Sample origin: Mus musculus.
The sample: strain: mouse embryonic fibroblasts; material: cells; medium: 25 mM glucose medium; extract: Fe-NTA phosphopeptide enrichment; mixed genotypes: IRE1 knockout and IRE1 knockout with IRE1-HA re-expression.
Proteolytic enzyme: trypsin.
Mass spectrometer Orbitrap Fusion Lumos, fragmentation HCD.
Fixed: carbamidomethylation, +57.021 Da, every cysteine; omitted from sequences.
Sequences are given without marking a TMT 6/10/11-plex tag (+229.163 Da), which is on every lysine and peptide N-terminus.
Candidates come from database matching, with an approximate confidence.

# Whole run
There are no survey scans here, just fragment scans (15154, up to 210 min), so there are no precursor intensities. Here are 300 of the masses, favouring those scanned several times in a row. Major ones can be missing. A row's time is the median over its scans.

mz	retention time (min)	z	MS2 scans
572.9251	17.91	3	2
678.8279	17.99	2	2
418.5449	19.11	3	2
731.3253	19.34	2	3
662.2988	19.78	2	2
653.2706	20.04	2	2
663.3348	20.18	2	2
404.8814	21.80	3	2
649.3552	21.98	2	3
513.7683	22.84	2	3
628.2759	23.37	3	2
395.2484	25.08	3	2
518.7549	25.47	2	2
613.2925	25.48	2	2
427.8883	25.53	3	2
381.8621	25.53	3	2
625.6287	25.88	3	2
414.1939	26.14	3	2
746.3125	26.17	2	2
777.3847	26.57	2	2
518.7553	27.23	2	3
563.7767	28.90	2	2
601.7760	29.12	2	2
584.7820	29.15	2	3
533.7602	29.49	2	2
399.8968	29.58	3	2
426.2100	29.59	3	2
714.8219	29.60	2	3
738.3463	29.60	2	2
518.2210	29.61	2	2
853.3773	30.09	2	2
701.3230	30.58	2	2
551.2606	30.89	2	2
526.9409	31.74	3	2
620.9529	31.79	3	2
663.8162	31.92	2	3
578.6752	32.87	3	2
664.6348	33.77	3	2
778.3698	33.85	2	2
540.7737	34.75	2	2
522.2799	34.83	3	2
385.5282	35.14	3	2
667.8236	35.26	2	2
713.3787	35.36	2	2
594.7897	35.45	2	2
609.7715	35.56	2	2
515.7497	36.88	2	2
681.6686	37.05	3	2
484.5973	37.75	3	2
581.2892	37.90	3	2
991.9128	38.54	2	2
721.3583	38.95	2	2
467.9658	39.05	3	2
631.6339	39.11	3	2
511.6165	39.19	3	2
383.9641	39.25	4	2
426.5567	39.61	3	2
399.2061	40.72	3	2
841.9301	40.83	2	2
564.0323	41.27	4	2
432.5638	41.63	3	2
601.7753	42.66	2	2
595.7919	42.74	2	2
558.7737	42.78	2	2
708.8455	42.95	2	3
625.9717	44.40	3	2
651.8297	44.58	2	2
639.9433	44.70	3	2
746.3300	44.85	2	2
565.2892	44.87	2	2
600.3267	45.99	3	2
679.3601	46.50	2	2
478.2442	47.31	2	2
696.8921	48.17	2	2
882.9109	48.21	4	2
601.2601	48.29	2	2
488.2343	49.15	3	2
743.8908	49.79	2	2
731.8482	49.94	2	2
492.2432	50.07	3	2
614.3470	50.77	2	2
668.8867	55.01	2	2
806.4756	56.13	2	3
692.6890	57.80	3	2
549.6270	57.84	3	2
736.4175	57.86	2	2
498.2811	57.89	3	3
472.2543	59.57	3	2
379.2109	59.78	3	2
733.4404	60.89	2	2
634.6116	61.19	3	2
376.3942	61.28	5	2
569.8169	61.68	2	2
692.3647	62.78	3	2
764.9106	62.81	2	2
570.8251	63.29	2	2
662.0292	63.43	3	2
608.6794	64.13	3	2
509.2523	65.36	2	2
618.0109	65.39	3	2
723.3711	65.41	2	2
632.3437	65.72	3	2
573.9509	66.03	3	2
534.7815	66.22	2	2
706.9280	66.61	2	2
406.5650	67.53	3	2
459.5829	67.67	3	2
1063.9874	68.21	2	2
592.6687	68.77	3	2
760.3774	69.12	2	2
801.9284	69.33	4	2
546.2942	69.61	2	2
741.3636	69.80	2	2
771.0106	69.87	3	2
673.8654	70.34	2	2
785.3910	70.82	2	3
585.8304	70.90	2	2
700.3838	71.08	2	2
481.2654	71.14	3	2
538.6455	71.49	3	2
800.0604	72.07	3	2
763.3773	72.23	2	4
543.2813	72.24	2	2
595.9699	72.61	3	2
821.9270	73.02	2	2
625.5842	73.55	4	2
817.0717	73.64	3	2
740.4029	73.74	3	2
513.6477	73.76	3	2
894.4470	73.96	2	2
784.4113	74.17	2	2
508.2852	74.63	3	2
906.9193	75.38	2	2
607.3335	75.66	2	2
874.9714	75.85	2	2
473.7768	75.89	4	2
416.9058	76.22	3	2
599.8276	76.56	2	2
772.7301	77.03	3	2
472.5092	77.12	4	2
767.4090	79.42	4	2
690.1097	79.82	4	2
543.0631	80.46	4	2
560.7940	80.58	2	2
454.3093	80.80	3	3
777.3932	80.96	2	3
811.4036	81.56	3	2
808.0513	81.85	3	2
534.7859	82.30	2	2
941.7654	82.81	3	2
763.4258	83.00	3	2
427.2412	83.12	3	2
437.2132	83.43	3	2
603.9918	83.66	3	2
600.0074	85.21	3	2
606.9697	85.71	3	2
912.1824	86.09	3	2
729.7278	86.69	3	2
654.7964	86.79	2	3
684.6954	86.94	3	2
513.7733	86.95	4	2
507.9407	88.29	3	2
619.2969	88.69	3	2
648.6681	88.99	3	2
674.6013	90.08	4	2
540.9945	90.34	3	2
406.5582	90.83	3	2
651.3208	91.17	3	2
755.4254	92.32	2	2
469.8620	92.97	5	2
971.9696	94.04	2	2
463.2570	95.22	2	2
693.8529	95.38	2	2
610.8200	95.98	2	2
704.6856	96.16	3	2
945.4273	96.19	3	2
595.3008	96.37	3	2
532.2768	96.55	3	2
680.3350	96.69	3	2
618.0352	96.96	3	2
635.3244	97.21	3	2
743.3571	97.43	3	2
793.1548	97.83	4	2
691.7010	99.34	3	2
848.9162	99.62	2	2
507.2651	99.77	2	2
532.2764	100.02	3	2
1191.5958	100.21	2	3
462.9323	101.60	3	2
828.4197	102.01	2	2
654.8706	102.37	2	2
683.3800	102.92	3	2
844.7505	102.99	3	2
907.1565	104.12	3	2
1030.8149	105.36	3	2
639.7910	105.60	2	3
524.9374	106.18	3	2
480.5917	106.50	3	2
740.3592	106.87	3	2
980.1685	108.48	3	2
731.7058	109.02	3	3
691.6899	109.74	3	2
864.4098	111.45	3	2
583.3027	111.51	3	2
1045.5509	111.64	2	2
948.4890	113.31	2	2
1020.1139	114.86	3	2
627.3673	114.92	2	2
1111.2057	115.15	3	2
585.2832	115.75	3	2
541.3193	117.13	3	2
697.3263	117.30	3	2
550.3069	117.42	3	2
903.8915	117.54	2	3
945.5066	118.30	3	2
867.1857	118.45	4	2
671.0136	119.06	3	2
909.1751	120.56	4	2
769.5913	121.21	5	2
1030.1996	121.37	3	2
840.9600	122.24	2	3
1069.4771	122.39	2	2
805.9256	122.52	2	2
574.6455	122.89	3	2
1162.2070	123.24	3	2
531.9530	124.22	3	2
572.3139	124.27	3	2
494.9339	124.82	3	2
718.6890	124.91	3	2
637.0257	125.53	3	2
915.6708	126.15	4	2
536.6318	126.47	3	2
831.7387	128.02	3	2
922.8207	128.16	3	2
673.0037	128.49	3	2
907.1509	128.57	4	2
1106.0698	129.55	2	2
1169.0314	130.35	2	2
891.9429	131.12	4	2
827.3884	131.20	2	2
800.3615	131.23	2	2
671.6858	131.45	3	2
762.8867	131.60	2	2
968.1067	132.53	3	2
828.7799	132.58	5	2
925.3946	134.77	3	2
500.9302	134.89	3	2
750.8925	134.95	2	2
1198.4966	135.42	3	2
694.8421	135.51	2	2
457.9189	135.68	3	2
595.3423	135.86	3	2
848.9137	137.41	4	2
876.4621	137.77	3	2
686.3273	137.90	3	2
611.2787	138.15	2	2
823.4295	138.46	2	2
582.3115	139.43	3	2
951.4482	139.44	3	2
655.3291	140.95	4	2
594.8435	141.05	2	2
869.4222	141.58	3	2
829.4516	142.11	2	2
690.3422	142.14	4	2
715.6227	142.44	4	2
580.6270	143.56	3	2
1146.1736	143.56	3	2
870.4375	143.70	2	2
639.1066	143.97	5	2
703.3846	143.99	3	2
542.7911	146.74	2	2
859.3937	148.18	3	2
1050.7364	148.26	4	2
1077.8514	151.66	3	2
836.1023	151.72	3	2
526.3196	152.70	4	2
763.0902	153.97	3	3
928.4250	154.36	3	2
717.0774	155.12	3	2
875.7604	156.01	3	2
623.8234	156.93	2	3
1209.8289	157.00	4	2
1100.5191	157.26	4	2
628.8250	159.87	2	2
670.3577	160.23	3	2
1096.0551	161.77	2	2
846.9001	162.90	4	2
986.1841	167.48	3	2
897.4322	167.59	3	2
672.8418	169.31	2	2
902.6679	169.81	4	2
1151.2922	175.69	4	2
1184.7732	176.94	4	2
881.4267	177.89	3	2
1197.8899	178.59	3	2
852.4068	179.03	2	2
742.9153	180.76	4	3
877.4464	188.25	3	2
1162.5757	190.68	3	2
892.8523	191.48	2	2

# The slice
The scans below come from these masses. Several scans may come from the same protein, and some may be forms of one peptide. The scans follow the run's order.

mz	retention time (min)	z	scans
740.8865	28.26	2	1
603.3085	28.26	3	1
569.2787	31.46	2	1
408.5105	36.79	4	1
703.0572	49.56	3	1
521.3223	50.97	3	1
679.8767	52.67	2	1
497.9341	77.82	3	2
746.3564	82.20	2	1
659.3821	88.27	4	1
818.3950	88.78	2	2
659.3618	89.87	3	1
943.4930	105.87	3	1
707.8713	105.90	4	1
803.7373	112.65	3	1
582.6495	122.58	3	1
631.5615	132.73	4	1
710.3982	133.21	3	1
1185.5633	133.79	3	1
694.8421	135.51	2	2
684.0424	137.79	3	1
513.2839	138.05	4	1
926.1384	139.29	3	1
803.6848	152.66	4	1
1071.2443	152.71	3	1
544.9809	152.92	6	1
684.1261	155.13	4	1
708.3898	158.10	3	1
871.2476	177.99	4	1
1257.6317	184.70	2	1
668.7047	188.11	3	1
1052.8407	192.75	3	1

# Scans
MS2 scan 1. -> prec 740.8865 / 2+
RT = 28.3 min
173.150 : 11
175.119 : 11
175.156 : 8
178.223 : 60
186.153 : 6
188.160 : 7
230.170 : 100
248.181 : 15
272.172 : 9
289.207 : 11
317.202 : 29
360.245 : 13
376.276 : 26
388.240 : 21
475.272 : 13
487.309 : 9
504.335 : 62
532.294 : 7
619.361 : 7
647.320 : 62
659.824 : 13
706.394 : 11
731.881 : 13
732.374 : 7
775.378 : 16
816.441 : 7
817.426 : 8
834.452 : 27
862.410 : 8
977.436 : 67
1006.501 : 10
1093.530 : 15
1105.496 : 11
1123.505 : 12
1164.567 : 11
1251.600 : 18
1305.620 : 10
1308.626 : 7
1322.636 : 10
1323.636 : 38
Fragment matches: 376.28: y1 | 504.34: y2 | 619.36: y3 | 706.39: y4 | 834.45: y5 | 1006.50: y7 | 1093.53: y8 | 1164.57: y9 | 317.20: b1 | 388.24: b2 | 475.27: b3 | 532.29: b4 | 647.32: b5 | 775.38: b6 | 862.41: b7 | 977.44: b8 | 1105.50: b9 | 487.31: y2-NH3 | 816.44: y5-H2O | 817.43: y5-NH3 | 289.21: a1 | 360.25: a2 | 731.88: p-H2O++ | 732.37: p-NH3++ | 230.17: cleaved tag
Candidate: SASGDQSDQK
Confidence: 0.99
Other possibilities: none

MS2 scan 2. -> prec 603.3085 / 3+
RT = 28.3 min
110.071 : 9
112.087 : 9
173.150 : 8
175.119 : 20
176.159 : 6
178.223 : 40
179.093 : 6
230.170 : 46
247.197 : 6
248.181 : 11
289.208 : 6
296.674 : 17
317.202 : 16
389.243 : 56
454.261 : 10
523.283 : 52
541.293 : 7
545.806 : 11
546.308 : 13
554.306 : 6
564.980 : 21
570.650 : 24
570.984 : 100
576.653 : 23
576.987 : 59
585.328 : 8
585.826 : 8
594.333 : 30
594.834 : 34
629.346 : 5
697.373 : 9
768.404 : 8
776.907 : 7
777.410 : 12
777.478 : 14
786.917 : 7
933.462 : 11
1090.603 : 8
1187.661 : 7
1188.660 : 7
Fragment matches: 175.12: y1 | 777.48: y5 | 389.24: y5++ | 1090.60: y8 | 545.81: y8++ | 1187.66: y9 | 594.33: y9++ | 317.20: b1 | 454.26: b2 | 585.33: y9-H2O++ | 697.37: y11-H3PO4++ | 523.28: b3-H3PO4 | 933.46: b7-H3PO4 | 289.21: a1 | 570.65: p-H3PO4+++ | 110.07: imm H | 112.09: imm R-NH3 | 230.17: cleaved tag | 546.31: y8++ isotope | 585.83: y9-H2O++ isotope | 594.83: y9++ isotope | 1188.66: y9 isotope
Candidate: SHS[+79.9663]PPTDGTSKR
Confidence: 0.99
Other possibilities: none

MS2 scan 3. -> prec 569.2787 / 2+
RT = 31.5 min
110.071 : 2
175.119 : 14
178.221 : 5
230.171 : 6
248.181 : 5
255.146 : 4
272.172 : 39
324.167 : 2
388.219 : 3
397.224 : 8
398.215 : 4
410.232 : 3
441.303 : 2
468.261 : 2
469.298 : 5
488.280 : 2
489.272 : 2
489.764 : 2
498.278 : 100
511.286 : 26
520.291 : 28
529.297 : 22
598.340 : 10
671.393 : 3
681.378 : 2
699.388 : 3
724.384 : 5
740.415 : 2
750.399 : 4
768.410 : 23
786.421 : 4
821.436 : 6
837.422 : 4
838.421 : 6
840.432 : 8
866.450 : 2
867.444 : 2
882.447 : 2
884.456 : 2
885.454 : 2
Fragment matches: 175.12: y1 | 272.17: y2 | 598.34: y5 | 255.15: y2-NH3 | 681.38: y6-H3PO4 | 768.41: b5-H3PO4 | 520.29: p-H3PO4++ | 230.17: cleaved tag
Candidate: ET[+79.9663]PTQPR
Confidence: 0.30
Other possibilities: ET[+79.9663]PTPQR [0.25]
Two adjacent residues could be the other way round.

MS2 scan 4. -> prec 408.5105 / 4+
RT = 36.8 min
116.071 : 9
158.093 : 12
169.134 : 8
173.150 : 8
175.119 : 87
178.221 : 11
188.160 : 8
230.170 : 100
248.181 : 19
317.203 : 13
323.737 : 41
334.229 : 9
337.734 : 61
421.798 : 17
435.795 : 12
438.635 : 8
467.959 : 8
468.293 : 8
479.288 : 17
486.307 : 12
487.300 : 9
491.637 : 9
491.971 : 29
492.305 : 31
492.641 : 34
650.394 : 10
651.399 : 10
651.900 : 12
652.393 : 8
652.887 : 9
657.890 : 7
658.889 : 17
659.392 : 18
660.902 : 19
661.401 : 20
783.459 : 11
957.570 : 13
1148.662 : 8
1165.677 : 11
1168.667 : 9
Fragment matches: 175.12: y1 | 957.57: y6 | 479.29: y6++ | 317.20: b1 | 337.73: b2++ | 435.80: b4++ | 486.31: b7+++ | 158.09: y1-NH3 | 783.46: internal PVNKD | 230.17: cleaved tag
Candidate: SKPVNKDR
Confidence: 0.99
Other possibilities: none

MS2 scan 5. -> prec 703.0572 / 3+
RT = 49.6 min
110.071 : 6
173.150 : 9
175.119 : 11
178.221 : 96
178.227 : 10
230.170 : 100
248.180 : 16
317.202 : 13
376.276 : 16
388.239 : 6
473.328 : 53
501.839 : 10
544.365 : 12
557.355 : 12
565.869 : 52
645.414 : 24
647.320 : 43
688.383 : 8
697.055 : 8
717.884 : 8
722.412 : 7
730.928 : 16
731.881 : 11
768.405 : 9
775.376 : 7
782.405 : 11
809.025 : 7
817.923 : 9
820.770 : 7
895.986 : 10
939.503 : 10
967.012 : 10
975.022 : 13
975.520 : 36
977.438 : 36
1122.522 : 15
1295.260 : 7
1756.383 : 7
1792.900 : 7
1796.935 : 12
Relative to scan 1, the neutral mass is about 626.39 Da heavier. Recurring here: scan 1's b1, b2, b5, b6, b8 and y1.
Fragment matches: 376.28: y1 | 473.33: y2 | 544.37: y3 | 645.41: y4 | 501.84: y5++ | 565.87: y6++ | 730.93: y9++ | 895.99: y13++ | 317.20: b1 | 388.24: b2 | 647.32: b5 | 775.38: b6 | 977.44: b8 | 731.88: b10++ | 782.41: b11++ | 817.92: b12++ | 557.36: y6-NH3++ | 722.41: y9-NH3++ | 697.06: p-H2O+++ | 688.38: internal SDQK | 230.17: cleaved tag
Candidate: SASGDQSDQKTAPK
Confidence: 0.99
Other possibilities: none

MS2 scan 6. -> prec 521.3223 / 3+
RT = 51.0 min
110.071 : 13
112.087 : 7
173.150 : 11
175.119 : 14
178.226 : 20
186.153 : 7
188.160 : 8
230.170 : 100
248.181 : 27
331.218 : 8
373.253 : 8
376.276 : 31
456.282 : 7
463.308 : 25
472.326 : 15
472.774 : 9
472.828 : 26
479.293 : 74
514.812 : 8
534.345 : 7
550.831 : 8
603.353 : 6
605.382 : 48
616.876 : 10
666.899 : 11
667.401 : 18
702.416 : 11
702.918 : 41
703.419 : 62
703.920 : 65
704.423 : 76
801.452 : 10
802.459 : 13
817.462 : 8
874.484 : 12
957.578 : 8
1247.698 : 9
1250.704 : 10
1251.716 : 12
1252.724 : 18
Fragment matches: 376.28: y1 | 463.31: y2 | 534.35: y3 | 605.38: y4 | 817.46: y6 | 874.48: y7 | 331.22: b1 | 373.25: b3++ | 957.58: b5 | 479.29: b5++ | 514.81: b6++ | 230.17: cleaved tag
Candidate: TKGPDAASK
Confidence: 0.99
Other possibilities: none

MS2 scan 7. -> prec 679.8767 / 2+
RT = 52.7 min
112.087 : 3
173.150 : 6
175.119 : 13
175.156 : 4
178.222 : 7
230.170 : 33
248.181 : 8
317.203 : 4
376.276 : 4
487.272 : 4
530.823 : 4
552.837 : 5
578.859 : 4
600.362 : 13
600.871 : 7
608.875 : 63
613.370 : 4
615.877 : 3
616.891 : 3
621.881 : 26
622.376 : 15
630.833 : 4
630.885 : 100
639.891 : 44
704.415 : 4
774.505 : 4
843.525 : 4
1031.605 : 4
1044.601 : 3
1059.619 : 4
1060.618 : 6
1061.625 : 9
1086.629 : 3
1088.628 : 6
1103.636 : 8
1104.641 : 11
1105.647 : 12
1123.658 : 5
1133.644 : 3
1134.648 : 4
Fragment matches: 175.12: y1 | 774.51: y4 | 317.20: b1 | 843.53: y5-H3PO4 | 487.27: b3-H3PO4 | 600.36: b4-H3PO4 | 630.89: p-H3PO4++ | 112.09: imm R-NH3 | 230.17: cleaved tag
Candidate: STS[+79.9663]LKER
Confidence: 0.85
Other possibilities: ST[+79.9663]SLKER [0.10]
Positional isomers that this scan does not fully resolve.

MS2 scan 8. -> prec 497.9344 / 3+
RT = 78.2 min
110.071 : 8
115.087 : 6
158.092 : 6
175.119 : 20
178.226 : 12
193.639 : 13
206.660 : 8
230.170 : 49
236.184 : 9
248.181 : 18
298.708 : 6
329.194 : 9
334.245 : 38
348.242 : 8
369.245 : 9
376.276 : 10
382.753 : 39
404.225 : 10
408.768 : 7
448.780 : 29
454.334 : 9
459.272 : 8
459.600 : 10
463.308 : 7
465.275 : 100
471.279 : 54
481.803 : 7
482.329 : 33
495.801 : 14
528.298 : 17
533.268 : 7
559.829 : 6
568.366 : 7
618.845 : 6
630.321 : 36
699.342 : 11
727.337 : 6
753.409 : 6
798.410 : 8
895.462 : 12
Fragment matches: 175.12: y1 | 404.23: y3 | 533.27: y4 | 630.32: y5 | 193.64: b1++ | 298.71: b3++ | 348.24: b4++ | 158.09: y1-NH3 | 699.34: y6-H3PO4 | 798.41: y7-H3PO4 | 895.46: y8-H3PO4 | 482.33: b2-NH3 | 382.75: b5-H3PO4++ | 495.80: b7-H3PO4++ | 559.83: b8-H3PO4++ | 465.28: p-H3PO4+++ | 230.17: cleaved tag
Candidate: RIPVS[+79.9663]PEQTR
Confidence: 0.99
Other possibilities: none

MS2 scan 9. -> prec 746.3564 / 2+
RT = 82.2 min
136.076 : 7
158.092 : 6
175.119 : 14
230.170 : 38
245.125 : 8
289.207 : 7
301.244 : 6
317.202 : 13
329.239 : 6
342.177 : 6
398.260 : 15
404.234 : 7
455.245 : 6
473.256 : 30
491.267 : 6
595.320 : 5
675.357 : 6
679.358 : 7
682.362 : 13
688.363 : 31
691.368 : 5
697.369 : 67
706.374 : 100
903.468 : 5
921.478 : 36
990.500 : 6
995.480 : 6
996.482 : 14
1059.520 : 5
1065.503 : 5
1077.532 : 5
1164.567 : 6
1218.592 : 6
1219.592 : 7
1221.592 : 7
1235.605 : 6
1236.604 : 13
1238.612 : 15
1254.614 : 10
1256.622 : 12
Fragment matches: 175.12: y1 | 595.32: y5 | 921.48: y8 | 317.20: b1 | 404.23: b2 | 158.09: y1-NH3 | 245.13: y2-NH3 | 903.47: y8-H2O | 990.50: y9-H3PO4 | 1077.53: y10-H3PO4 | 473.26: b3-H3PO4 | 289.21: a1 | 697.37: p-H3PO4++ | 136.08: imm Y | 230.17: cleaved tag
Candidate: SSS[+79.9663]PTQYGLSR
Confidence: 0.95
Other possibilities: none

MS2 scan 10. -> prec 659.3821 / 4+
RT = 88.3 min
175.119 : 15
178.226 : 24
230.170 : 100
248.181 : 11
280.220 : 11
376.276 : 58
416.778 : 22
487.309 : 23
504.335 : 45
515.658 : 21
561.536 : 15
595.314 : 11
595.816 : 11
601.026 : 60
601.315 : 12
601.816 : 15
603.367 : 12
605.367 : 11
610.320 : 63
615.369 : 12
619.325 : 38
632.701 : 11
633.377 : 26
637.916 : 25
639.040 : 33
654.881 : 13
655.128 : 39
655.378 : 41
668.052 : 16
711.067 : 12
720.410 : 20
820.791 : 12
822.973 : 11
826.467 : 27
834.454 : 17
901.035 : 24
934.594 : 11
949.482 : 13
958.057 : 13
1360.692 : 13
Fragment matches: 376.28: y1 | 504.34: y2 | 633.38: y3 | 720.41: y4 | 834.45: y5 | 949.48: y6 | 1360.69: y11 | 637.92: b5++ | 901.04: b11++ | 601.03: b11+++ | 958.06: b12++ | 639.04: b12+++ | 668.05: b13+++ | 711.07: b14+++ | 487.31: y2-NH3 | 615.37: y3-H2O | 654.88: p-H2O++++ | 655.13: p-NH3++++ | 230.17: cleaved tag | 655.38: p-NH3++++ isotope
Candidate: KCIGKPGGSLDNSEQK
Confidence: 0.90
Other possibilities: none

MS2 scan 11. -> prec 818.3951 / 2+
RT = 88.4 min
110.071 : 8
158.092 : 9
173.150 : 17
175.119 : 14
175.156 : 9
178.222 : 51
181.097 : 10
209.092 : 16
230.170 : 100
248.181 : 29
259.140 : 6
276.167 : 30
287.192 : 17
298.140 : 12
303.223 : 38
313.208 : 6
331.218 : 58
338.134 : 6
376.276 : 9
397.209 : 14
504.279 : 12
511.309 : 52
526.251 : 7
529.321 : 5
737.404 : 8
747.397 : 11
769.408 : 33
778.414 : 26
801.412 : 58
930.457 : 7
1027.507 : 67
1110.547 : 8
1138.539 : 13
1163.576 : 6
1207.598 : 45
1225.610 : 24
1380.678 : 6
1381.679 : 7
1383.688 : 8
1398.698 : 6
Fragment matches: 175.12: y1 | 276.17: y2 | 504.28: y4 | 801.41: y7 | 930.46: y8 | 1027.51: y9 | 331.22: b1 | 158.09: y1-NH3 | 259.14: y2-NH3 | 1110.55: y10-H3PO4 | 1207.60: y11-H3PO4 | 511.31: b3-H3PO4 | 737.40: b5-H3PO4 | 303.22: a1 | 769.41: p-H3PO4++ | 298.14: internal EPA | 397.21: internal PAEV | 526.25: internal PAEVE | 230.17: cleaved tag
Candidate: TPT[+79.9663]PEPAEVETR
Confidence: 0.98
Other possibilities: none

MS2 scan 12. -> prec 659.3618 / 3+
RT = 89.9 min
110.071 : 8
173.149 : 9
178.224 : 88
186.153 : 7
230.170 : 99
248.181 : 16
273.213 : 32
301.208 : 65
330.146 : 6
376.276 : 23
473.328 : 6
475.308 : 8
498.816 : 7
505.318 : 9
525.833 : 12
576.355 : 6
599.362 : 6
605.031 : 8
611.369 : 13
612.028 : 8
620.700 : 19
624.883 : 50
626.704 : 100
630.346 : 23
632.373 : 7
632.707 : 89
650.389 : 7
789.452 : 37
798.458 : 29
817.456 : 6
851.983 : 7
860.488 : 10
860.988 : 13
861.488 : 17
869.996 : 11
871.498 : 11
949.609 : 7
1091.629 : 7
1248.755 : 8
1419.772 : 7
Fragment matches: 376.28: y1 | 505.32: y2 | 949.61: y4 | 475.31: y4++ | 525.83: y5++ | 576.36: y6++ | 1248.76: y7 | 624.88: y7++ | 301.21: b1 | 789.45: y10-H3PO4++ | 630.35: b4-H3PO4 | 273.21: a1 | 626.70: p-H3PO4+++ | 230.17: cleaved tag
Candidate: APYS[+79.9663]PTTSKEK
Confidence: 0.99
Other possibilities: none

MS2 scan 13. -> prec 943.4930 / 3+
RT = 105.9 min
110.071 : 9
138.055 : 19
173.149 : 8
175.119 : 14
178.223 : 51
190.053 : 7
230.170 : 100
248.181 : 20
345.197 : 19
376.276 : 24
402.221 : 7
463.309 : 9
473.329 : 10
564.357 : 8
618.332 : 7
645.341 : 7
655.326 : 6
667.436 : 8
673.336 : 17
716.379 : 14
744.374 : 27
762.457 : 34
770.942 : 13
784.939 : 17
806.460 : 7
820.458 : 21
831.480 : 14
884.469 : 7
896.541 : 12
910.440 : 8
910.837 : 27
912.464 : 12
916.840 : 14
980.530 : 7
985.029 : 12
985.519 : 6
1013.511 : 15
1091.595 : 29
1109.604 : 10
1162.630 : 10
Fragment matches: 376.28: y1 | 463.31: y2 | 564.36: y3 | 762.46: y5 | 345.20: b1 | 402.22: b2 | 673.34: b5 | 744.37: b6 | 912.46: b8 | 1013.51: b9 | 784.94: b12++ | 820.46: b13++ | 831.48: y6-H3PO4 | 1091.60: y8-H3PO4 | 1162.63: y9-H3PO4 | 985.52: y14-H2O++ | 655.33: b5-H2O | 985.03: b16-H3PO4++ | 645.34: a5 | 716.38: a6 | 884.47: a8 | 910.84: p-H3PO4+++ | 230.17: cleaved tag
Candidate: DGPSSAPATPTKAPYS[+79.9663]PTTSK
Confidence: 0.99
Other possibilities: none

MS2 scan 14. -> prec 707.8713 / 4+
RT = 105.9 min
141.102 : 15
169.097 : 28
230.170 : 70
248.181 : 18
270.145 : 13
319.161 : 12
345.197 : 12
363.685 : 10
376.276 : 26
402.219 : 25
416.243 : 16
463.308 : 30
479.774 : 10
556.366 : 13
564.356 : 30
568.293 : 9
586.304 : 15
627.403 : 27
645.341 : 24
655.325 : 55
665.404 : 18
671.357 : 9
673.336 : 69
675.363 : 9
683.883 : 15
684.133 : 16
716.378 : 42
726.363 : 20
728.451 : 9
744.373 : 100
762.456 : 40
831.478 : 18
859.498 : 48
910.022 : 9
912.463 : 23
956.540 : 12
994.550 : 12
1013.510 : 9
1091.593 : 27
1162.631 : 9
Same neutral mass as scan 13, in a different charge state and at about the same time. The peaks in common include scan 13's b5, b6, b8, b9, y1, y2, y3 and y5.
Fragment matches: 376.28: y1 | 463.31: y2 | 564.36: y3 | 665.40: y4 | 762.46: y5 | 345.20: b1 | 402.22: b2 | 586.30: b4 | 673.34: b5 | 744.37: b6 | 912.46: b8 | 1013.51: b9 | 831.48: y6-H3PO4 | 416.24: y6-H3PO4++ | 994.55: y7-H3PO4 | 1091.59: y8-H3PO4 | 1162.63: y9-H3PO4 | 859.50: y12-H3PO4++ | 910.02: y13-H3PO4++ | 568.29: b4-H2O | 655.33: b5-H2O | 726.36: b6-H2O | 645.34: a5 | 716.38: a6 | 141.10: internal AP-CO | 169.10: internal AP | 270.15: internal PAT | 556.37: internal PTK | 627.40: internal PTKA | 230.17: cleaved tag
Candidate: DGPSSAPATPTKAPYS[+79.9663]PTTSK
Confidence: 0.99
Other possibilities: none

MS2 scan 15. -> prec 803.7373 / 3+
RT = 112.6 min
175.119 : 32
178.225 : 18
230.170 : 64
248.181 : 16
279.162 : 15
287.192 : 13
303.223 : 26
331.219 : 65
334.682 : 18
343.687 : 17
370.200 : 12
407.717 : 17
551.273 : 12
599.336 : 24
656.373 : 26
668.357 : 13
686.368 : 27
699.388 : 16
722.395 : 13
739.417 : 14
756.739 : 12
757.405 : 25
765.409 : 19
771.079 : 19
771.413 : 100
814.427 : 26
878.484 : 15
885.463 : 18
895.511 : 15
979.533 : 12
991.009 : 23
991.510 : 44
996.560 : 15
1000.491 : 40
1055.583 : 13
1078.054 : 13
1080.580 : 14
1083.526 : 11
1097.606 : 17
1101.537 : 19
Fragment matches: 175.12: y1 | 279.16: y4++ | 331.22: b1 | 599.34: b4 | 686.37: b5 | 757.41: b6 | 814.43: b7 | 885.46: b8 | 1000.49: b9 | 1101.54: b10 | 739.42: y6-H3PO4 | 895.51: y8-H3PO4 | 996.56: y9-H3PO4 | 1097.61: y10-H3PO4 | 656.37: y12-H3PO4++ | 991.01: y20-H3PO4++ | 668.36: b5-H2O | 1083.53: b10-H2O | 303.22: a1 | 771.08: p-H3PO4+++ | 230.17: cleaved tag | 991.51: y20-H3PO4++ isotope
Candidate: TPGNSAGADTLTTGVIS[+79.9663]PERR
Confidence: 0.95
Other possibilities: none

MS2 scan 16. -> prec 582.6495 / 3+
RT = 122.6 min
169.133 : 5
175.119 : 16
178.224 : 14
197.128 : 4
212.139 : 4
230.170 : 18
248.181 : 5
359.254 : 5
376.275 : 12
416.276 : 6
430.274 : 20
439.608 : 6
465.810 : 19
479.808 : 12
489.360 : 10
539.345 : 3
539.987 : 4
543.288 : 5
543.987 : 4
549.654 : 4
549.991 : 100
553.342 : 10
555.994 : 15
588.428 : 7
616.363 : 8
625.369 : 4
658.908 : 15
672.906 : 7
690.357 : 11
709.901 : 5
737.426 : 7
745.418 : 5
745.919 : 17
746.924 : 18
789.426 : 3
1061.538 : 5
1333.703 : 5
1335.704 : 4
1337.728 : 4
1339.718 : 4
Fragment matches: 175.12: y1 | 430.27: b4++ | 479.81: b5++ | 553.34: b6++ | 543.29: y5-H3PO4 | 690.36: y6-H3PO4 | 789.43: y7-H3PO4 | 1061.54: y10-H3PO4 | 616.36: b8-H3PO4++ | 672.91: b9-H3PO4++ | 737.43: b10-H3PO4++ | 549.99: p-H3PO4+++ | 230.17: cleaved tag
Candidate: KGTNVFGS[+79.9663]LER
Confidence: 0.99
Other possibilities: none

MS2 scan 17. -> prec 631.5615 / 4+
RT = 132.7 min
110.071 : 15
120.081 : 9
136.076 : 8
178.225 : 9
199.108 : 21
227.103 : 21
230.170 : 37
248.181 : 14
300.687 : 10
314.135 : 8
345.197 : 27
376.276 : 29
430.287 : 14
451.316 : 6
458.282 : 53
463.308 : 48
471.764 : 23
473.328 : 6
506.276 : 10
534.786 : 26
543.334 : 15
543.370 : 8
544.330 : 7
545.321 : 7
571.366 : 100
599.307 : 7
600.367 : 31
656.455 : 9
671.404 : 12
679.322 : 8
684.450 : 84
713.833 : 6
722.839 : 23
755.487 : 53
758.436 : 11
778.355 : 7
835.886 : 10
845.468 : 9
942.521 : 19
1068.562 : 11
Fragment matches: 376.28: y1 | 463.31: y2 | 600.37: y3 | 300.69: y3++ | 671.40: y4 | 758.44: y5 | 845.47: y6 | 942.52: y7 | 471.76: y7++ | 345.20: b1 | 458.28: b2 | 571.37: b3 | 684.45: b4 | 755.49: b5 | 506.28: y8-H3PO4++ | 1068.56: y9-H3PO4 | 534.79: y9-H3PO4++ | 599.31: y10-H3PO4++ | 679.32: y11-H3PO4++ | 722.84: y12-H3PO4++ | 835.89: y14-H3PO4++ | 430.29: a2 | 543.37: a3 | 656.46: a4 | 199.11: internal PE-CO | 227.10: internal PE | 314.14: internal PES | 110.07: imm H | 230.17: cleaved tag
Candidate: DIILAPESCEGS[+79.9663]PSSAHSK
Confidence: 0.99
Other possibilities: none

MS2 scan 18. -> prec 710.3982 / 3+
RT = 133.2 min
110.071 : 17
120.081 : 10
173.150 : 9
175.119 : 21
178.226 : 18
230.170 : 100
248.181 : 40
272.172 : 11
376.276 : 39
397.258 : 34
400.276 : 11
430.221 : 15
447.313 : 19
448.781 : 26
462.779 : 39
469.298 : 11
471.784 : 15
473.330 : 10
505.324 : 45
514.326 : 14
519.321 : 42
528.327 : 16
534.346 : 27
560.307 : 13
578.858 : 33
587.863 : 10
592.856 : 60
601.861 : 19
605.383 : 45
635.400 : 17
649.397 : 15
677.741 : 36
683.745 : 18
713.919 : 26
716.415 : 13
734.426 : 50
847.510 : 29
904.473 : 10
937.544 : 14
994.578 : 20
Fragment matches: 376.28: y1 | 447.31: y2 | 534.35: y3 | 605.38: y4 | 734.43: y5 | 847.51: y6 | 994.58: y7 | 716.42: y5-H2O | 397.26: b3-H3PO4++ | 462.78: b4-H3PO4++ | 519.32: b5-H3PO4++ | 592.86: b6-H3PO4++ | 649.40: b7-H3PO4++ | 713.92: b8-H3PO4++ | 677.74: p-H3PO4+++ | 110.07: imm H | 120.08: imm F | 230.17: cleaved tag
Candidate: KHS[+79.9663]MLFIEASAK
Confidence: 0.99
Other possibilities: none

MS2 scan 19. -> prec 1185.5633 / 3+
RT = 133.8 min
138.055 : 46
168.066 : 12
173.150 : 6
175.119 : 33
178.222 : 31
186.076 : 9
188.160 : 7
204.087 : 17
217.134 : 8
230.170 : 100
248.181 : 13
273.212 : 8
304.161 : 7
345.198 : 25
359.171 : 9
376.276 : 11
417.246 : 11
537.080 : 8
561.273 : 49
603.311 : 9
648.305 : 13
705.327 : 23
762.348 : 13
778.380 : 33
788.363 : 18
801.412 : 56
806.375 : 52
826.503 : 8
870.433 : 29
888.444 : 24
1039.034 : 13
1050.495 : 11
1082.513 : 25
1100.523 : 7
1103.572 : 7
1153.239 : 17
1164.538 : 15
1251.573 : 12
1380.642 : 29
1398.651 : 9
Fragment matches: 175.12: y1 | 304.16: y2 | 417.25: y3 | 603.31: y5 | 801.41: y7 | 345.20: b1 | 561.27: b3 | 648.31: b4 | 705.33: b5 | 806.38: b6 | 1050.50: b8 | 1164.54: b9 | 1251.57: b10 | 1039.03: b16++ | 870.43: y8-H3PO4 | 1082.51: y10-H3PO4 | 1380.64: y13-H3PO4 | 1103.57: y19-H3PO4++ | 788.36: b6-H2O | 778.38: a6 | 359.17: internal PFN | 826.50: internal PVSANK | 230.17: cleaved tag
Candidate: DTDSGTPFNSPVSANKPSNPDS[+79.9663]PTGEIER
Confidence: 0.50
Other possibilities: DTDSGTPFNSPVSANKPS[+79.9663]NPDSPTGEIER [0.35]; DTDSGTPFNSPVS[+79.9663]ANKPSNPDSPTGEIER [0.10]
Positional isomers that this scan does not fully resolve.

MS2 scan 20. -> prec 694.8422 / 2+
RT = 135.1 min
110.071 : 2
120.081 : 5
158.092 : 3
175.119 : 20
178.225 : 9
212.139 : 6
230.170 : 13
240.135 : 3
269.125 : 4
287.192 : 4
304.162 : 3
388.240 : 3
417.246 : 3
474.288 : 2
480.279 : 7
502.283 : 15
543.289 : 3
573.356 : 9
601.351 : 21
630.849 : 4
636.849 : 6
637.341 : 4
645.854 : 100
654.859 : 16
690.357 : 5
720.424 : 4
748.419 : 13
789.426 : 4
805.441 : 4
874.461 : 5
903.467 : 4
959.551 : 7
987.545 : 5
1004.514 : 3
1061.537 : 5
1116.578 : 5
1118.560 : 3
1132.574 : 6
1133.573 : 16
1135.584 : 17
Fragment matches: 175.12: y1 | 304.16: y2 | 417.25: y3 | 287.19: b1 | 388.24: b2 | 502.28: b3 | 601.35: b4 | 748.42: b5 | 805.44: b6 | 158.09: y1-NH3 | 543.29: y5-H3PO4 | 690.36: y6-H3PO4 | 789.43: y7-H3PO4 | 903.47: y8-H3PO4 | 1004.51: y9-H3PO4 | 874.46: b7-H3PO4 | 987.55: b8-H3PO4 | 474.29: a3 | 573.36: a4 | 720.42: a5 | 645.85: p-H3PO4++ | 120.08: imm F | 230.17: cleaved tag
Candidate: GTNVFGS[+79.9663]LER
Confidence: 0.99
Other possibilities: none

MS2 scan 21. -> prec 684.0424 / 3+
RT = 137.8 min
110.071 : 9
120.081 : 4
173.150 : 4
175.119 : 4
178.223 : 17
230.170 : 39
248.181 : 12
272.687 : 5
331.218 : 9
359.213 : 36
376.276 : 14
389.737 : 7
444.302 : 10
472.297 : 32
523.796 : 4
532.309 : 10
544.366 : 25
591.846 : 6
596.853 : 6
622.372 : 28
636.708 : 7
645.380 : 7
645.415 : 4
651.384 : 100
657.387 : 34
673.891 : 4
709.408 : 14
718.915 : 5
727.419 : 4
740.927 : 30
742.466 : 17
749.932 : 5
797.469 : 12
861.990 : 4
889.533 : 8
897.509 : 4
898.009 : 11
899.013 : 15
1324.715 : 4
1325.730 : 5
Fragment matches: 376.28: y1 | 544.37: y3 | 272.69: y3++ | 645.42: y4 | 742.47: y5 | 889.53: y6 | 622.37: y9++ | 359.21: b1 | 472.30: b2 | 740.93: y12-H3PO4++ | 797.47: y13-H3PO4++ | 709.41: b5-H3PO4 | 532.31: b8-H3PO4++ | 331.22: a1 | 444.30: a2 | 651.38: p-H3PO4+++ | 120.08: imm F | 230.17: cleaved tag
Candidate: EIPAS[+79.9663]PTRFPTPAK
Confidence: 0.95
Other possibilities: none

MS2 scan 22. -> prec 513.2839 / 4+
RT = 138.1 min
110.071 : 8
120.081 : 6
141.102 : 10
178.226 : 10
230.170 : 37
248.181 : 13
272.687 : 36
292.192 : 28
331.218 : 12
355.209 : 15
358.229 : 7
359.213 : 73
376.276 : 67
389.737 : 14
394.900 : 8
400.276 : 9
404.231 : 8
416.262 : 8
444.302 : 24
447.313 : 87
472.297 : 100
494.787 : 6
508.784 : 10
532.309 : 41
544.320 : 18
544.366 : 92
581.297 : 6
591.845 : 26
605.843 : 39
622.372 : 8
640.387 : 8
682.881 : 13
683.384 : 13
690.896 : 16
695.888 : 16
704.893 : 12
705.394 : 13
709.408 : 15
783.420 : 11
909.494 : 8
The same neutral mass as scan 21, at another charge and at about the same time. The peaks in common include scan 21's b1, b2, y1, y3, y3++ and y9++.
Fragment matches: 376.28: y1 | 447.31: y2 | 544.37: y3 | 272.69: y3++ | 622.37: y9++ | 359.21: b1 | 472.30: b2 | 640.39: b4 | 581.30: b8++ | 709.41: b5-H3PO4 | 532.31: b8-H3PO4++ | 605.84: b9-H3PO4++ | 704.89: b11-H3PO4++ | 331.22: a1 | 444.30: a2 | 508.78: p-H2O++++ | 355.21: internal PTR | 120.08: imm F | 230.17: cleaved tag | 705.39: b11-H3PO4++ isotope
Candidate: EIPAS[+79.9663]PTRFPTPAK
Confidence: 0.98
Other possibilities: none

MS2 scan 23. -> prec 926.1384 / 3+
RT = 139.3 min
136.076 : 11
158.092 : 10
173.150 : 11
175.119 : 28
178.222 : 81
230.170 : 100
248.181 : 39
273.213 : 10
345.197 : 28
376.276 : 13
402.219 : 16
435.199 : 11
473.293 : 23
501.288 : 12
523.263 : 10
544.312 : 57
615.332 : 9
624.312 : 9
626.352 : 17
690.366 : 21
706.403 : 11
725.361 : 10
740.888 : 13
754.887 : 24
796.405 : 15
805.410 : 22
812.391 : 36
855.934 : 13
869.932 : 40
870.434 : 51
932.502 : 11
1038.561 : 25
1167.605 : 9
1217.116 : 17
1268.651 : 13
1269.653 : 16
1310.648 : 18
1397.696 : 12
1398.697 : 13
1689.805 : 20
Fragment matches: 175.12: y1 | 523.26: y4 | 624.31: y5 | 725.36: y6 | 812.39: y7 | 1038.56: y9 | 1167.61: y10 | 1268.65: y11 | 1397.70: y12 | 1689.81: y14 | 345.20: b1 | 402.22: b2 | 501.29: b3 | 615.33: b4 | 544.31: b6++ | 690.37: b8++ | 754.89: b9++ | 805.41: b10++ | 869.93: b11++ | 158.09: y1-NH3 | 435.20: y3-NH3 | 796.41: b10-H2O++ | 473.29: a3 | 136.08: imm Y | 230.17: cleaved tag | 870.43: b11++ isotope | 1269.65: y11 isotope | 1398.70: y12 isotope
Candidate: DGVNKDYEETELISTTANYR
Confidence: 0.99
Other possibilities: none

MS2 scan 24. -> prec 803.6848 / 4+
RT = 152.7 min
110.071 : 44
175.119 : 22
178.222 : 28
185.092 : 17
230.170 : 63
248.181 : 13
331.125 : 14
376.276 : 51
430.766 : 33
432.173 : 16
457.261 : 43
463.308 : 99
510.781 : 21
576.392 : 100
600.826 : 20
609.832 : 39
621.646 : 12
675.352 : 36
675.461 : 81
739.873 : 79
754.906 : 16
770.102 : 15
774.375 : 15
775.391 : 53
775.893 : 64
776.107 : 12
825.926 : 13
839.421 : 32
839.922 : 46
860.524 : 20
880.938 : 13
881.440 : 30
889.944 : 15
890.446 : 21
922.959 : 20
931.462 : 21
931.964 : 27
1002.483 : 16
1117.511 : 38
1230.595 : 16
Fragment matches: 376.28: y1 | 463.31: y2 | 576.39: y3 | 675.46: y4 | 860.52: b4 | 430.77: b4++ | 510.78: b5++ | 609.83: b7++ | 675.35: b8++ | 739.87: b9++ | 775.39: b10++ | 839.42: b11++ | 889.94: b12++ | 600.83: b7-H2O++ | 880.94: b12-H2O++ | 881.44: b12-NH3++ | 931.46: b13-H2O++ | 931.96: b13-NH3++ | 331.13: internal TND | 432.17: internal TTND | 230.17: cleaved tag | 775.89: b10++ isotope | 839.92: b11++ isotope | 890.45: b12++ isotope
Candidate: SKADCPTMEAQTTLTTNDIVISK
Confidence: 0.99
Other possibilities: none

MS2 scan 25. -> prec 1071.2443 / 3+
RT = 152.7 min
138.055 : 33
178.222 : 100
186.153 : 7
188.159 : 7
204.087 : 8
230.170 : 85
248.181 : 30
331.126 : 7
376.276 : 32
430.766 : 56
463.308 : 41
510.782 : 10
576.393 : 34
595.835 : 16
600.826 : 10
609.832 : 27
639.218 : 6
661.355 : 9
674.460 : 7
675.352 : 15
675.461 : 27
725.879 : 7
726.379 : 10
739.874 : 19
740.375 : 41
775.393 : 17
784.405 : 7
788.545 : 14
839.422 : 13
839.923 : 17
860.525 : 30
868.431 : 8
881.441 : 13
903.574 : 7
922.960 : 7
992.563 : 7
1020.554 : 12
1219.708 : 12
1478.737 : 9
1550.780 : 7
The same neutral mass as scan 24, at another charge and at about the same time. The peaks in common include that scan's b8++, b9++, b10++, b11++, y1, y2, y3 and y4.
Fragment matches: 376.28: y1 | 463.31: y2 | 576.39: y3 | 675.46: y4 | 788.55: y5 | 903.57: y6 | 1219.71: y9 | 674.46: b2 | 860.53: b4 | 430.77: b4++ | 1020.55: b5 | 510.78: b5++ | 609.83: b7++ | 675.35: b8++ | 1478.74: b9 | 739.87: b9++ | 775.39: b10++ | 839.42: b11++ | 600.83: b7-H2O++ | 992.56: a5 | 331.13: internal TND | 230.17: cleaved tag | 839.92: b11++ isotope
Candidate: SKADCPTMEAQTTLTTNDIVISK
Confidence: 0.99
Other possibilities: none

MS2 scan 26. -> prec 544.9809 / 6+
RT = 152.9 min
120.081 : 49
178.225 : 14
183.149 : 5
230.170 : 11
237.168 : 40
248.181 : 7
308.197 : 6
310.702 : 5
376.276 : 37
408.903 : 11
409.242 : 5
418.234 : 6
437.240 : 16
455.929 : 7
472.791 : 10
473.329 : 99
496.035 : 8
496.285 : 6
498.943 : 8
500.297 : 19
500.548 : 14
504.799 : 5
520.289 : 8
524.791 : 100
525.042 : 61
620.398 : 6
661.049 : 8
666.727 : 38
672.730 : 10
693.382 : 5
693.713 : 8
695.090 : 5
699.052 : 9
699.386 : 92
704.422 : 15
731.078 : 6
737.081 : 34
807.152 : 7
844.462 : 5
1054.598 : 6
Fragment matches: 376.28: y1 | 473.33: y2 | 237.17: y2++ | 620.40: y3 | 310.70: y3++ | 418.23: b8+++ | 455.93: b9+++ | 498.94: b10+++ | 661.05: b12+++ | 699.39: b13+++ | 737.08: b14+++ | 472.79: b6-H3PO4++ | 308.20: internal IPP | 437.24: internal PPLE | 120.08: imm F | 230.17: cleaved tag
Candidate: VHRPRS[+79.9663]PILEEKDIPPLEFPK
Confidence: 0.99
Other possibilities: none

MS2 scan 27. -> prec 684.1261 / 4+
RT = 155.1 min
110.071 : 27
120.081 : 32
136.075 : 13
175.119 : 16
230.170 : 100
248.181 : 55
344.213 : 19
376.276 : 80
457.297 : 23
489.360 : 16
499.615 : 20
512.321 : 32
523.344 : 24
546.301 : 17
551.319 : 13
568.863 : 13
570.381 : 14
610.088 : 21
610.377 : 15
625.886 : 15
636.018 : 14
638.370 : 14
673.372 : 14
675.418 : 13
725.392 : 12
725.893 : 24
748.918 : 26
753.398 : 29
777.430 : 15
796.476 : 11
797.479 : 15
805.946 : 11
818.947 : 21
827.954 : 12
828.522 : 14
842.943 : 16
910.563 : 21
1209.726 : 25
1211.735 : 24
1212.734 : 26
Fragment matches: 376.28: y1 | 523.34: y2 | 638.37: y3 | 753.40: y4 | 512.32: b5++ | 568.86: b6++ | 625.89: b7++ | 748.92: b9++ | 499.62: b9+++ | 777.43: b10++ | 827.95: b11++ | 818.95: b11-H2O++ | 110.07: imm H | 120.08: imm F | 230.17: cleaved tag
Candidate: EIGKHINMDGTINVDDFK
Confidence: 0.99
Other possibilities: none

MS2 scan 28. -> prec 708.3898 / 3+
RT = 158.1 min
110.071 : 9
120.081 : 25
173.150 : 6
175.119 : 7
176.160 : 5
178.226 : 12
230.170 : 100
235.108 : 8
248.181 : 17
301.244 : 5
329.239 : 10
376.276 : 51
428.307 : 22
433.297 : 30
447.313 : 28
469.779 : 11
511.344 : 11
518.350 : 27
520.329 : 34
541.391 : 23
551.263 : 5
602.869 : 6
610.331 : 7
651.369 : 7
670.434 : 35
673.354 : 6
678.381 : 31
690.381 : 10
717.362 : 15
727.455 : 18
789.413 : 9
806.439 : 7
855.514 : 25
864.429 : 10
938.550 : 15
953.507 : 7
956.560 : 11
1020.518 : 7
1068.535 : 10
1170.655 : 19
Fragment matches: 376.28: y1 | 447.31: y2 | 518.35: y3 | 678.38: y4 | 806.44: y5 | 953.51: y6 | 1068.54: y7 | 329.24: b1 | 428.31: b2 | 541.39: b3 | 670.43: b4 | 727.46: b5 | 855.51: b6 | 956.56: b7 | 1170.66: b9 | 789.41: y5-NH3 | 938.55: b7-H2O | 301.24: a1 | 120.08: imm F | 230.17: cleaved tag
Candidate: VVIEGQTVDFQCAAK
Confidence: 0.99
Other possibilities: none

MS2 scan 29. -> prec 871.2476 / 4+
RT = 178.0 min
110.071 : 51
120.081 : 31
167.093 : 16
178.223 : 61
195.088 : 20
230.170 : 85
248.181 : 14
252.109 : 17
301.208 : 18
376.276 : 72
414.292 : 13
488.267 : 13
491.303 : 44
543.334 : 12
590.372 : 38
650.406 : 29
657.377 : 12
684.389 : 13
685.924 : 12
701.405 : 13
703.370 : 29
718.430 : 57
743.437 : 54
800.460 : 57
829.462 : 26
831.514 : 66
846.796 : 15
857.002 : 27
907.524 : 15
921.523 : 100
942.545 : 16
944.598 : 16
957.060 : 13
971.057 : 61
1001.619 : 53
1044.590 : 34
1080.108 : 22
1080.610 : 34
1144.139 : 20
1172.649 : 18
Fragment matches: 376.28: y1 | 491.30: y2 | 590.37: y3 | 718.43: y4 | 831.51: y5 | 944.60: y6 | 1001.62: y7 | 301.21: b1 | 414.29: b2 | 543.33: b3 | 657.38: b4 | 829.46: b6 | 942.55: b7 | 650.41: b8++ | 685.92: b9++ | 743.44: b10++ | 800.46: b11++ | 857.00: b12++ | 921.52: b13++ | 971.06: b14++ | 1044.59: b15++ | 1080.11: b16++ | 1144.14: b17++ | 1172.65: b18++ | 846.80: b20+++ | 701.41: y4-NH3 | 167.09: internal GH-CO | 195.09: internal GH | 252.11: internal GHG | 110.07: imm H | 120.08: imm F | 230.17: cleaved tag | 1080.61: b16++ isotope
Candidate: ALENTAIKADNIEVFAQGHGIIQVDK
Confidence: 0.99
Other possibilities: none

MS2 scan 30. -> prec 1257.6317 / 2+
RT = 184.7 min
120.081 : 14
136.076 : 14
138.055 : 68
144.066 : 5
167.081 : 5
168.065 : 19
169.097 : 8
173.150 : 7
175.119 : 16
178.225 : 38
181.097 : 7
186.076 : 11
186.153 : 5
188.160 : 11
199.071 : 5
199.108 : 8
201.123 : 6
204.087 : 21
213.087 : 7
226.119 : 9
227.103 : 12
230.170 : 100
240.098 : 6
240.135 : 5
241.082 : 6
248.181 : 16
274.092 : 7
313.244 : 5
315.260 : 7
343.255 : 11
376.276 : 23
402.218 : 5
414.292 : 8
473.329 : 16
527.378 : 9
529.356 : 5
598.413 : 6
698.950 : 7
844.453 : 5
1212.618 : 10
Fragment matches: 376.28: y1 | 473.33: y2 | 343.26: b1 | 414.29: b2 | 315.26: a1 | 230.17: cleaved tag
Candidate: LAGQPVT[+79.9663]APRQTTS[+79.9663]M[+15.9949]PPK
Confidence: 0.15
Other possibilities: LAGQPVT[+79.9663]APRQTT[+79.9663]SM[+15.9949]PPK [0.10]; LAGQPVTAPRQT[+79.9663]TS[+79.9663]M[+15.9949]PPK [0.10]; LAGQPVTAPRQTT[+79.9663]S[+79.9663]M[+15.9949]PPK [0.10]
Positional isomers that this scan does not fully resolve.

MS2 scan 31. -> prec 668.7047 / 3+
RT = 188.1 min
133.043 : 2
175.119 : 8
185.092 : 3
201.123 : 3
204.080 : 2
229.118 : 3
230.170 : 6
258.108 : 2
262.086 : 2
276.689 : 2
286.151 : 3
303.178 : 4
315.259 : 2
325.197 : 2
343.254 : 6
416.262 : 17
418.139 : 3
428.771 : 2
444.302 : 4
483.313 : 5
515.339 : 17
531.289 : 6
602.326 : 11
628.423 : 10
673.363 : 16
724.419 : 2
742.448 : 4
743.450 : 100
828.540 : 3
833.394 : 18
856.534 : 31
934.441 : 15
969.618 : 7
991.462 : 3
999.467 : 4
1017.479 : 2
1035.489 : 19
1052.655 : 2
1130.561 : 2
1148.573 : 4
Fragment matches: 175.12: y1 | 303.18: y2 | 416.26: y3 | 531.29: y4 | 602.33: y5 | 673.36: y6 | 833.39: y7 | 934.44: y8 | 1035.49: y9 | 1148.57: y10 | 343.25: b1 | 444.30: b2 | 515.34: b3 | 628.42: b4 | 743.45: b5 | 856.53: b6 | 969.62: b7 | 286.15: y2-NH3 | 1017.48: y9-H2O | 1130.56: y10-H2O | 1052.66: b8-H2O | 315.26: a1 | 828.54: a6 | 201.12: internal ID-CO | 229.12: internal ID | 258.11: internal AAD | 262.09: internal TC | 418.14: internal CAAD | 133.04: imm C(cam) | 230.17: cleaved tag
Candidate: LTAIDILTTCAADIQR
Confidence: 0.99
Other possibilities: none

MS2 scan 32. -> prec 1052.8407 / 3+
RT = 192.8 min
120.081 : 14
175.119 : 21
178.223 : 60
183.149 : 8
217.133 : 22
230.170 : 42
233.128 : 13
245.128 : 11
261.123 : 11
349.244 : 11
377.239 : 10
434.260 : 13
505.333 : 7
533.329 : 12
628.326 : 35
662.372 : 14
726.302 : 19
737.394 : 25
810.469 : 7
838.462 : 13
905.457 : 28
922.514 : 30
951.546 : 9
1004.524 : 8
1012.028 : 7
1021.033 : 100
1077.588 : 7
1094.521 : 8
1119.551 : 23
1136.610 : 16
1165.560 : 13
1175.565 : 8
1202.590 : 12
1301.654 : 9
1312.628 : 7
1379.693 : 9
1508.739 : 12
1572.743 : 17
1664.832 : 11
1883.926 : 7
Fragment matches: 175.12: y1 | 737.39: y7 | 1094.52: y10 | 1165.56: y11 | 1312.63: y12 | 1572.74: y14 | 726.30: b4 | 628.33: b4-H3PO4 | 838.46: b6-H3PO4 | 951.55: b7-H3PO4 | 1175.57: b9-H2O | 120.08: imm F | 230.17: cleaved tag
Candidate: S[+79.9663]QSNPILGSPFFPYFANQDSYAAAVR
Confidence: 0.45
Other possibilities: SQS[+79.9663]NPILGSPFFPYFANQDSYAAAVR [0.45]
Positional isomers that this scan does not fully resolve.

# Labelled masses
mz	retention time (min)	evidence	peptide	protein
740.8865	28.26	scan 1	SASGDQSDQK	P4ha1
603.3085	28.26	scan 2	SHS[+79.9663]PPTDGTSKR	Papolg
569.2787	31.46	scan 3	ET[+79.9663]PTQPR (only a guess)	-
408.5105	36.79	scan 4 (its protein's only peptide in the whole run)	SKPVNKDR	Snrpd2 (rests on one peptide)
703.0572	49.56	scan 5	SASGDQSDQKTAPK	P4ha1
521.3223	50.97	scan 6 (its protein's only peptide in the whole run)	TKGPDAASK	Psmc1 (rests on one peptide)
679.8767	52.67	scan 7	STS[+79.9663]LKER (site uncertain)	Pacs2
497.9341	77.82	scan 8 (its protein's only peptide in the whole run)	RIPVS[+79.9663]PEQTR	Actr8 (rests on one peptide)
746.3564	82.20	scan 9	SSS[+79.9663]PTQYGLSR	Map3k20
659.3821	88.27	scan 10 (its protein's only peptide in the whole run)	KCIGKPGGSLDNSEQK	Timm13 (rests on one peptide)
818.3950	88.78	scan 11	TPT[+79.9663]PEPAEVETR	Nrbp1
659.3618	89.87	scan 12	APYS[+79.9663]PTTSKEK	Vcpip1
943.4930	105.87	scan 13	DGPSSAPATPTKAPYS[+79.9663]PTTSK	Vcpip1
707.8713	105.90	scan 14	DGPSSAPATPTKAPYS[+79.9663]PTTSK	Vcpip1
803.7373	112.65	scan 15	TPGNSAGADTLTTGVIS[+79.9663]PERR	Melk
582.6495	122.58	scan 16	KGTNVFGS[+79.9663]LER	Melk
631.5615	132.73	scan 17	DIILAPESCEGS[+79.9663]PSSAHSK	Llgl1
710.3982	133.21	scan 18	KHS[+79.9663]MLFIEASAK	Rab18
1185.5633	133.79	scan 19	DTDSGTPFNSPVSANKPSNPDS[+79.9663]PTGEIER (site uncertain)	Papolg
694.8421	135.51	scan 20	GTNVFGS[+79.9663]LER	Melk
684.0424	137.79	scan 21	EIPAS[+79.9663]PTRFPTPAK	Melk
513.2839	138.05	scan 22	EIPAS[+79.9663]PTRFPTPAK	Melk
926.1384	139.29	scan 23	DGVNKDYEETELISTTANYR	Ik
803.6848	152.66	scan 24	SKADCPTMEAQTTLTTNDIVISK	Ik
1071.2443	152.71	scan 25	SKADCPTMEAQTTLTTNDIVISK	Ik
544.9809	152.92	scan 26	VHRPRS[+79.9663]PILEEKDIPPLEFPK	Bptf
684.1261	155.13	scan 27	EIGKHINMDGTINVDDFK	Snrnp200
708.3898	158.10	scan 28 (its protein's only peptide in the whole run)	VVIEGQTVDFQCAAK	Pxdn (rests on one peptide)
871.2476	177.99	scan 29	ALENTAIKADNIEVFAQGHGIIQVDK	Tpp2
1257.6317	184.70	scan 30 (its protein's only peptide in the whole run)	LAGQPVT[+79.9663]APRQTTS[+79.9663]M[+15.9949]PPK (only a guess)	Abi3bp, if the peptide is right (rests on one peptide)
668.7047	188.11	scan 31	LTAIDILTTCAADIQR	Snrnp200
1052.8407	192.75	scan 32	S[+79.9663]QSNPILGSPFFPYFANQDSYAAAVR (site uncertain)	Map3k20

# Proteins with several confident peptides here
- Scans 1 and 5: 2 peptides of Prolyl 4-hydroxylase subunit alpha-1 (P4ha1, Q60715). These scans cover residues 261-274 of its 534 residues.
- Scans 2 and 19: 2 peptides of Poly(A) polymerase gamma (Papolg, Q6PCL9). These scans cover residues 535-563 and 649-660 of its 739 residues.
- Scans 9 and 32: 2 peptides of Mitogen-activated protein kinase kinase kinase 20 (Map3k20, Q9ESL4). These scans cover residues 591-616 and 636-646 of its 802 residues.
- Scans 12, 13 and 14: 2 peptides of Deubiquitinating protein VCPIP1 (Vcpip1, Q8CDG3). These scans cover residues 752-774 of its 1220 residues.
- Scans 15, 16, 20, 21 and 22: 4 peptides of Maternal embryonic leucine zipper kinase (Melk, Q61846). These scans cover residues 448-461, 474-494 and 514-524 of its 643 residues.
- Scans 23, 24 and 25: 2 peptides of Protein Red (Ik, Q9Z1M8). These scans cover residues 108-127 and 259-281 of its 557 residues.
- Scans 27 and 31: 2 peptides of U5 small nuclear ribonucleoprotein 200 kDa helicase (Snrnp200, Q6P4T2). These scans cover residues 520-537 and 1571-1586 of its 2136 residues.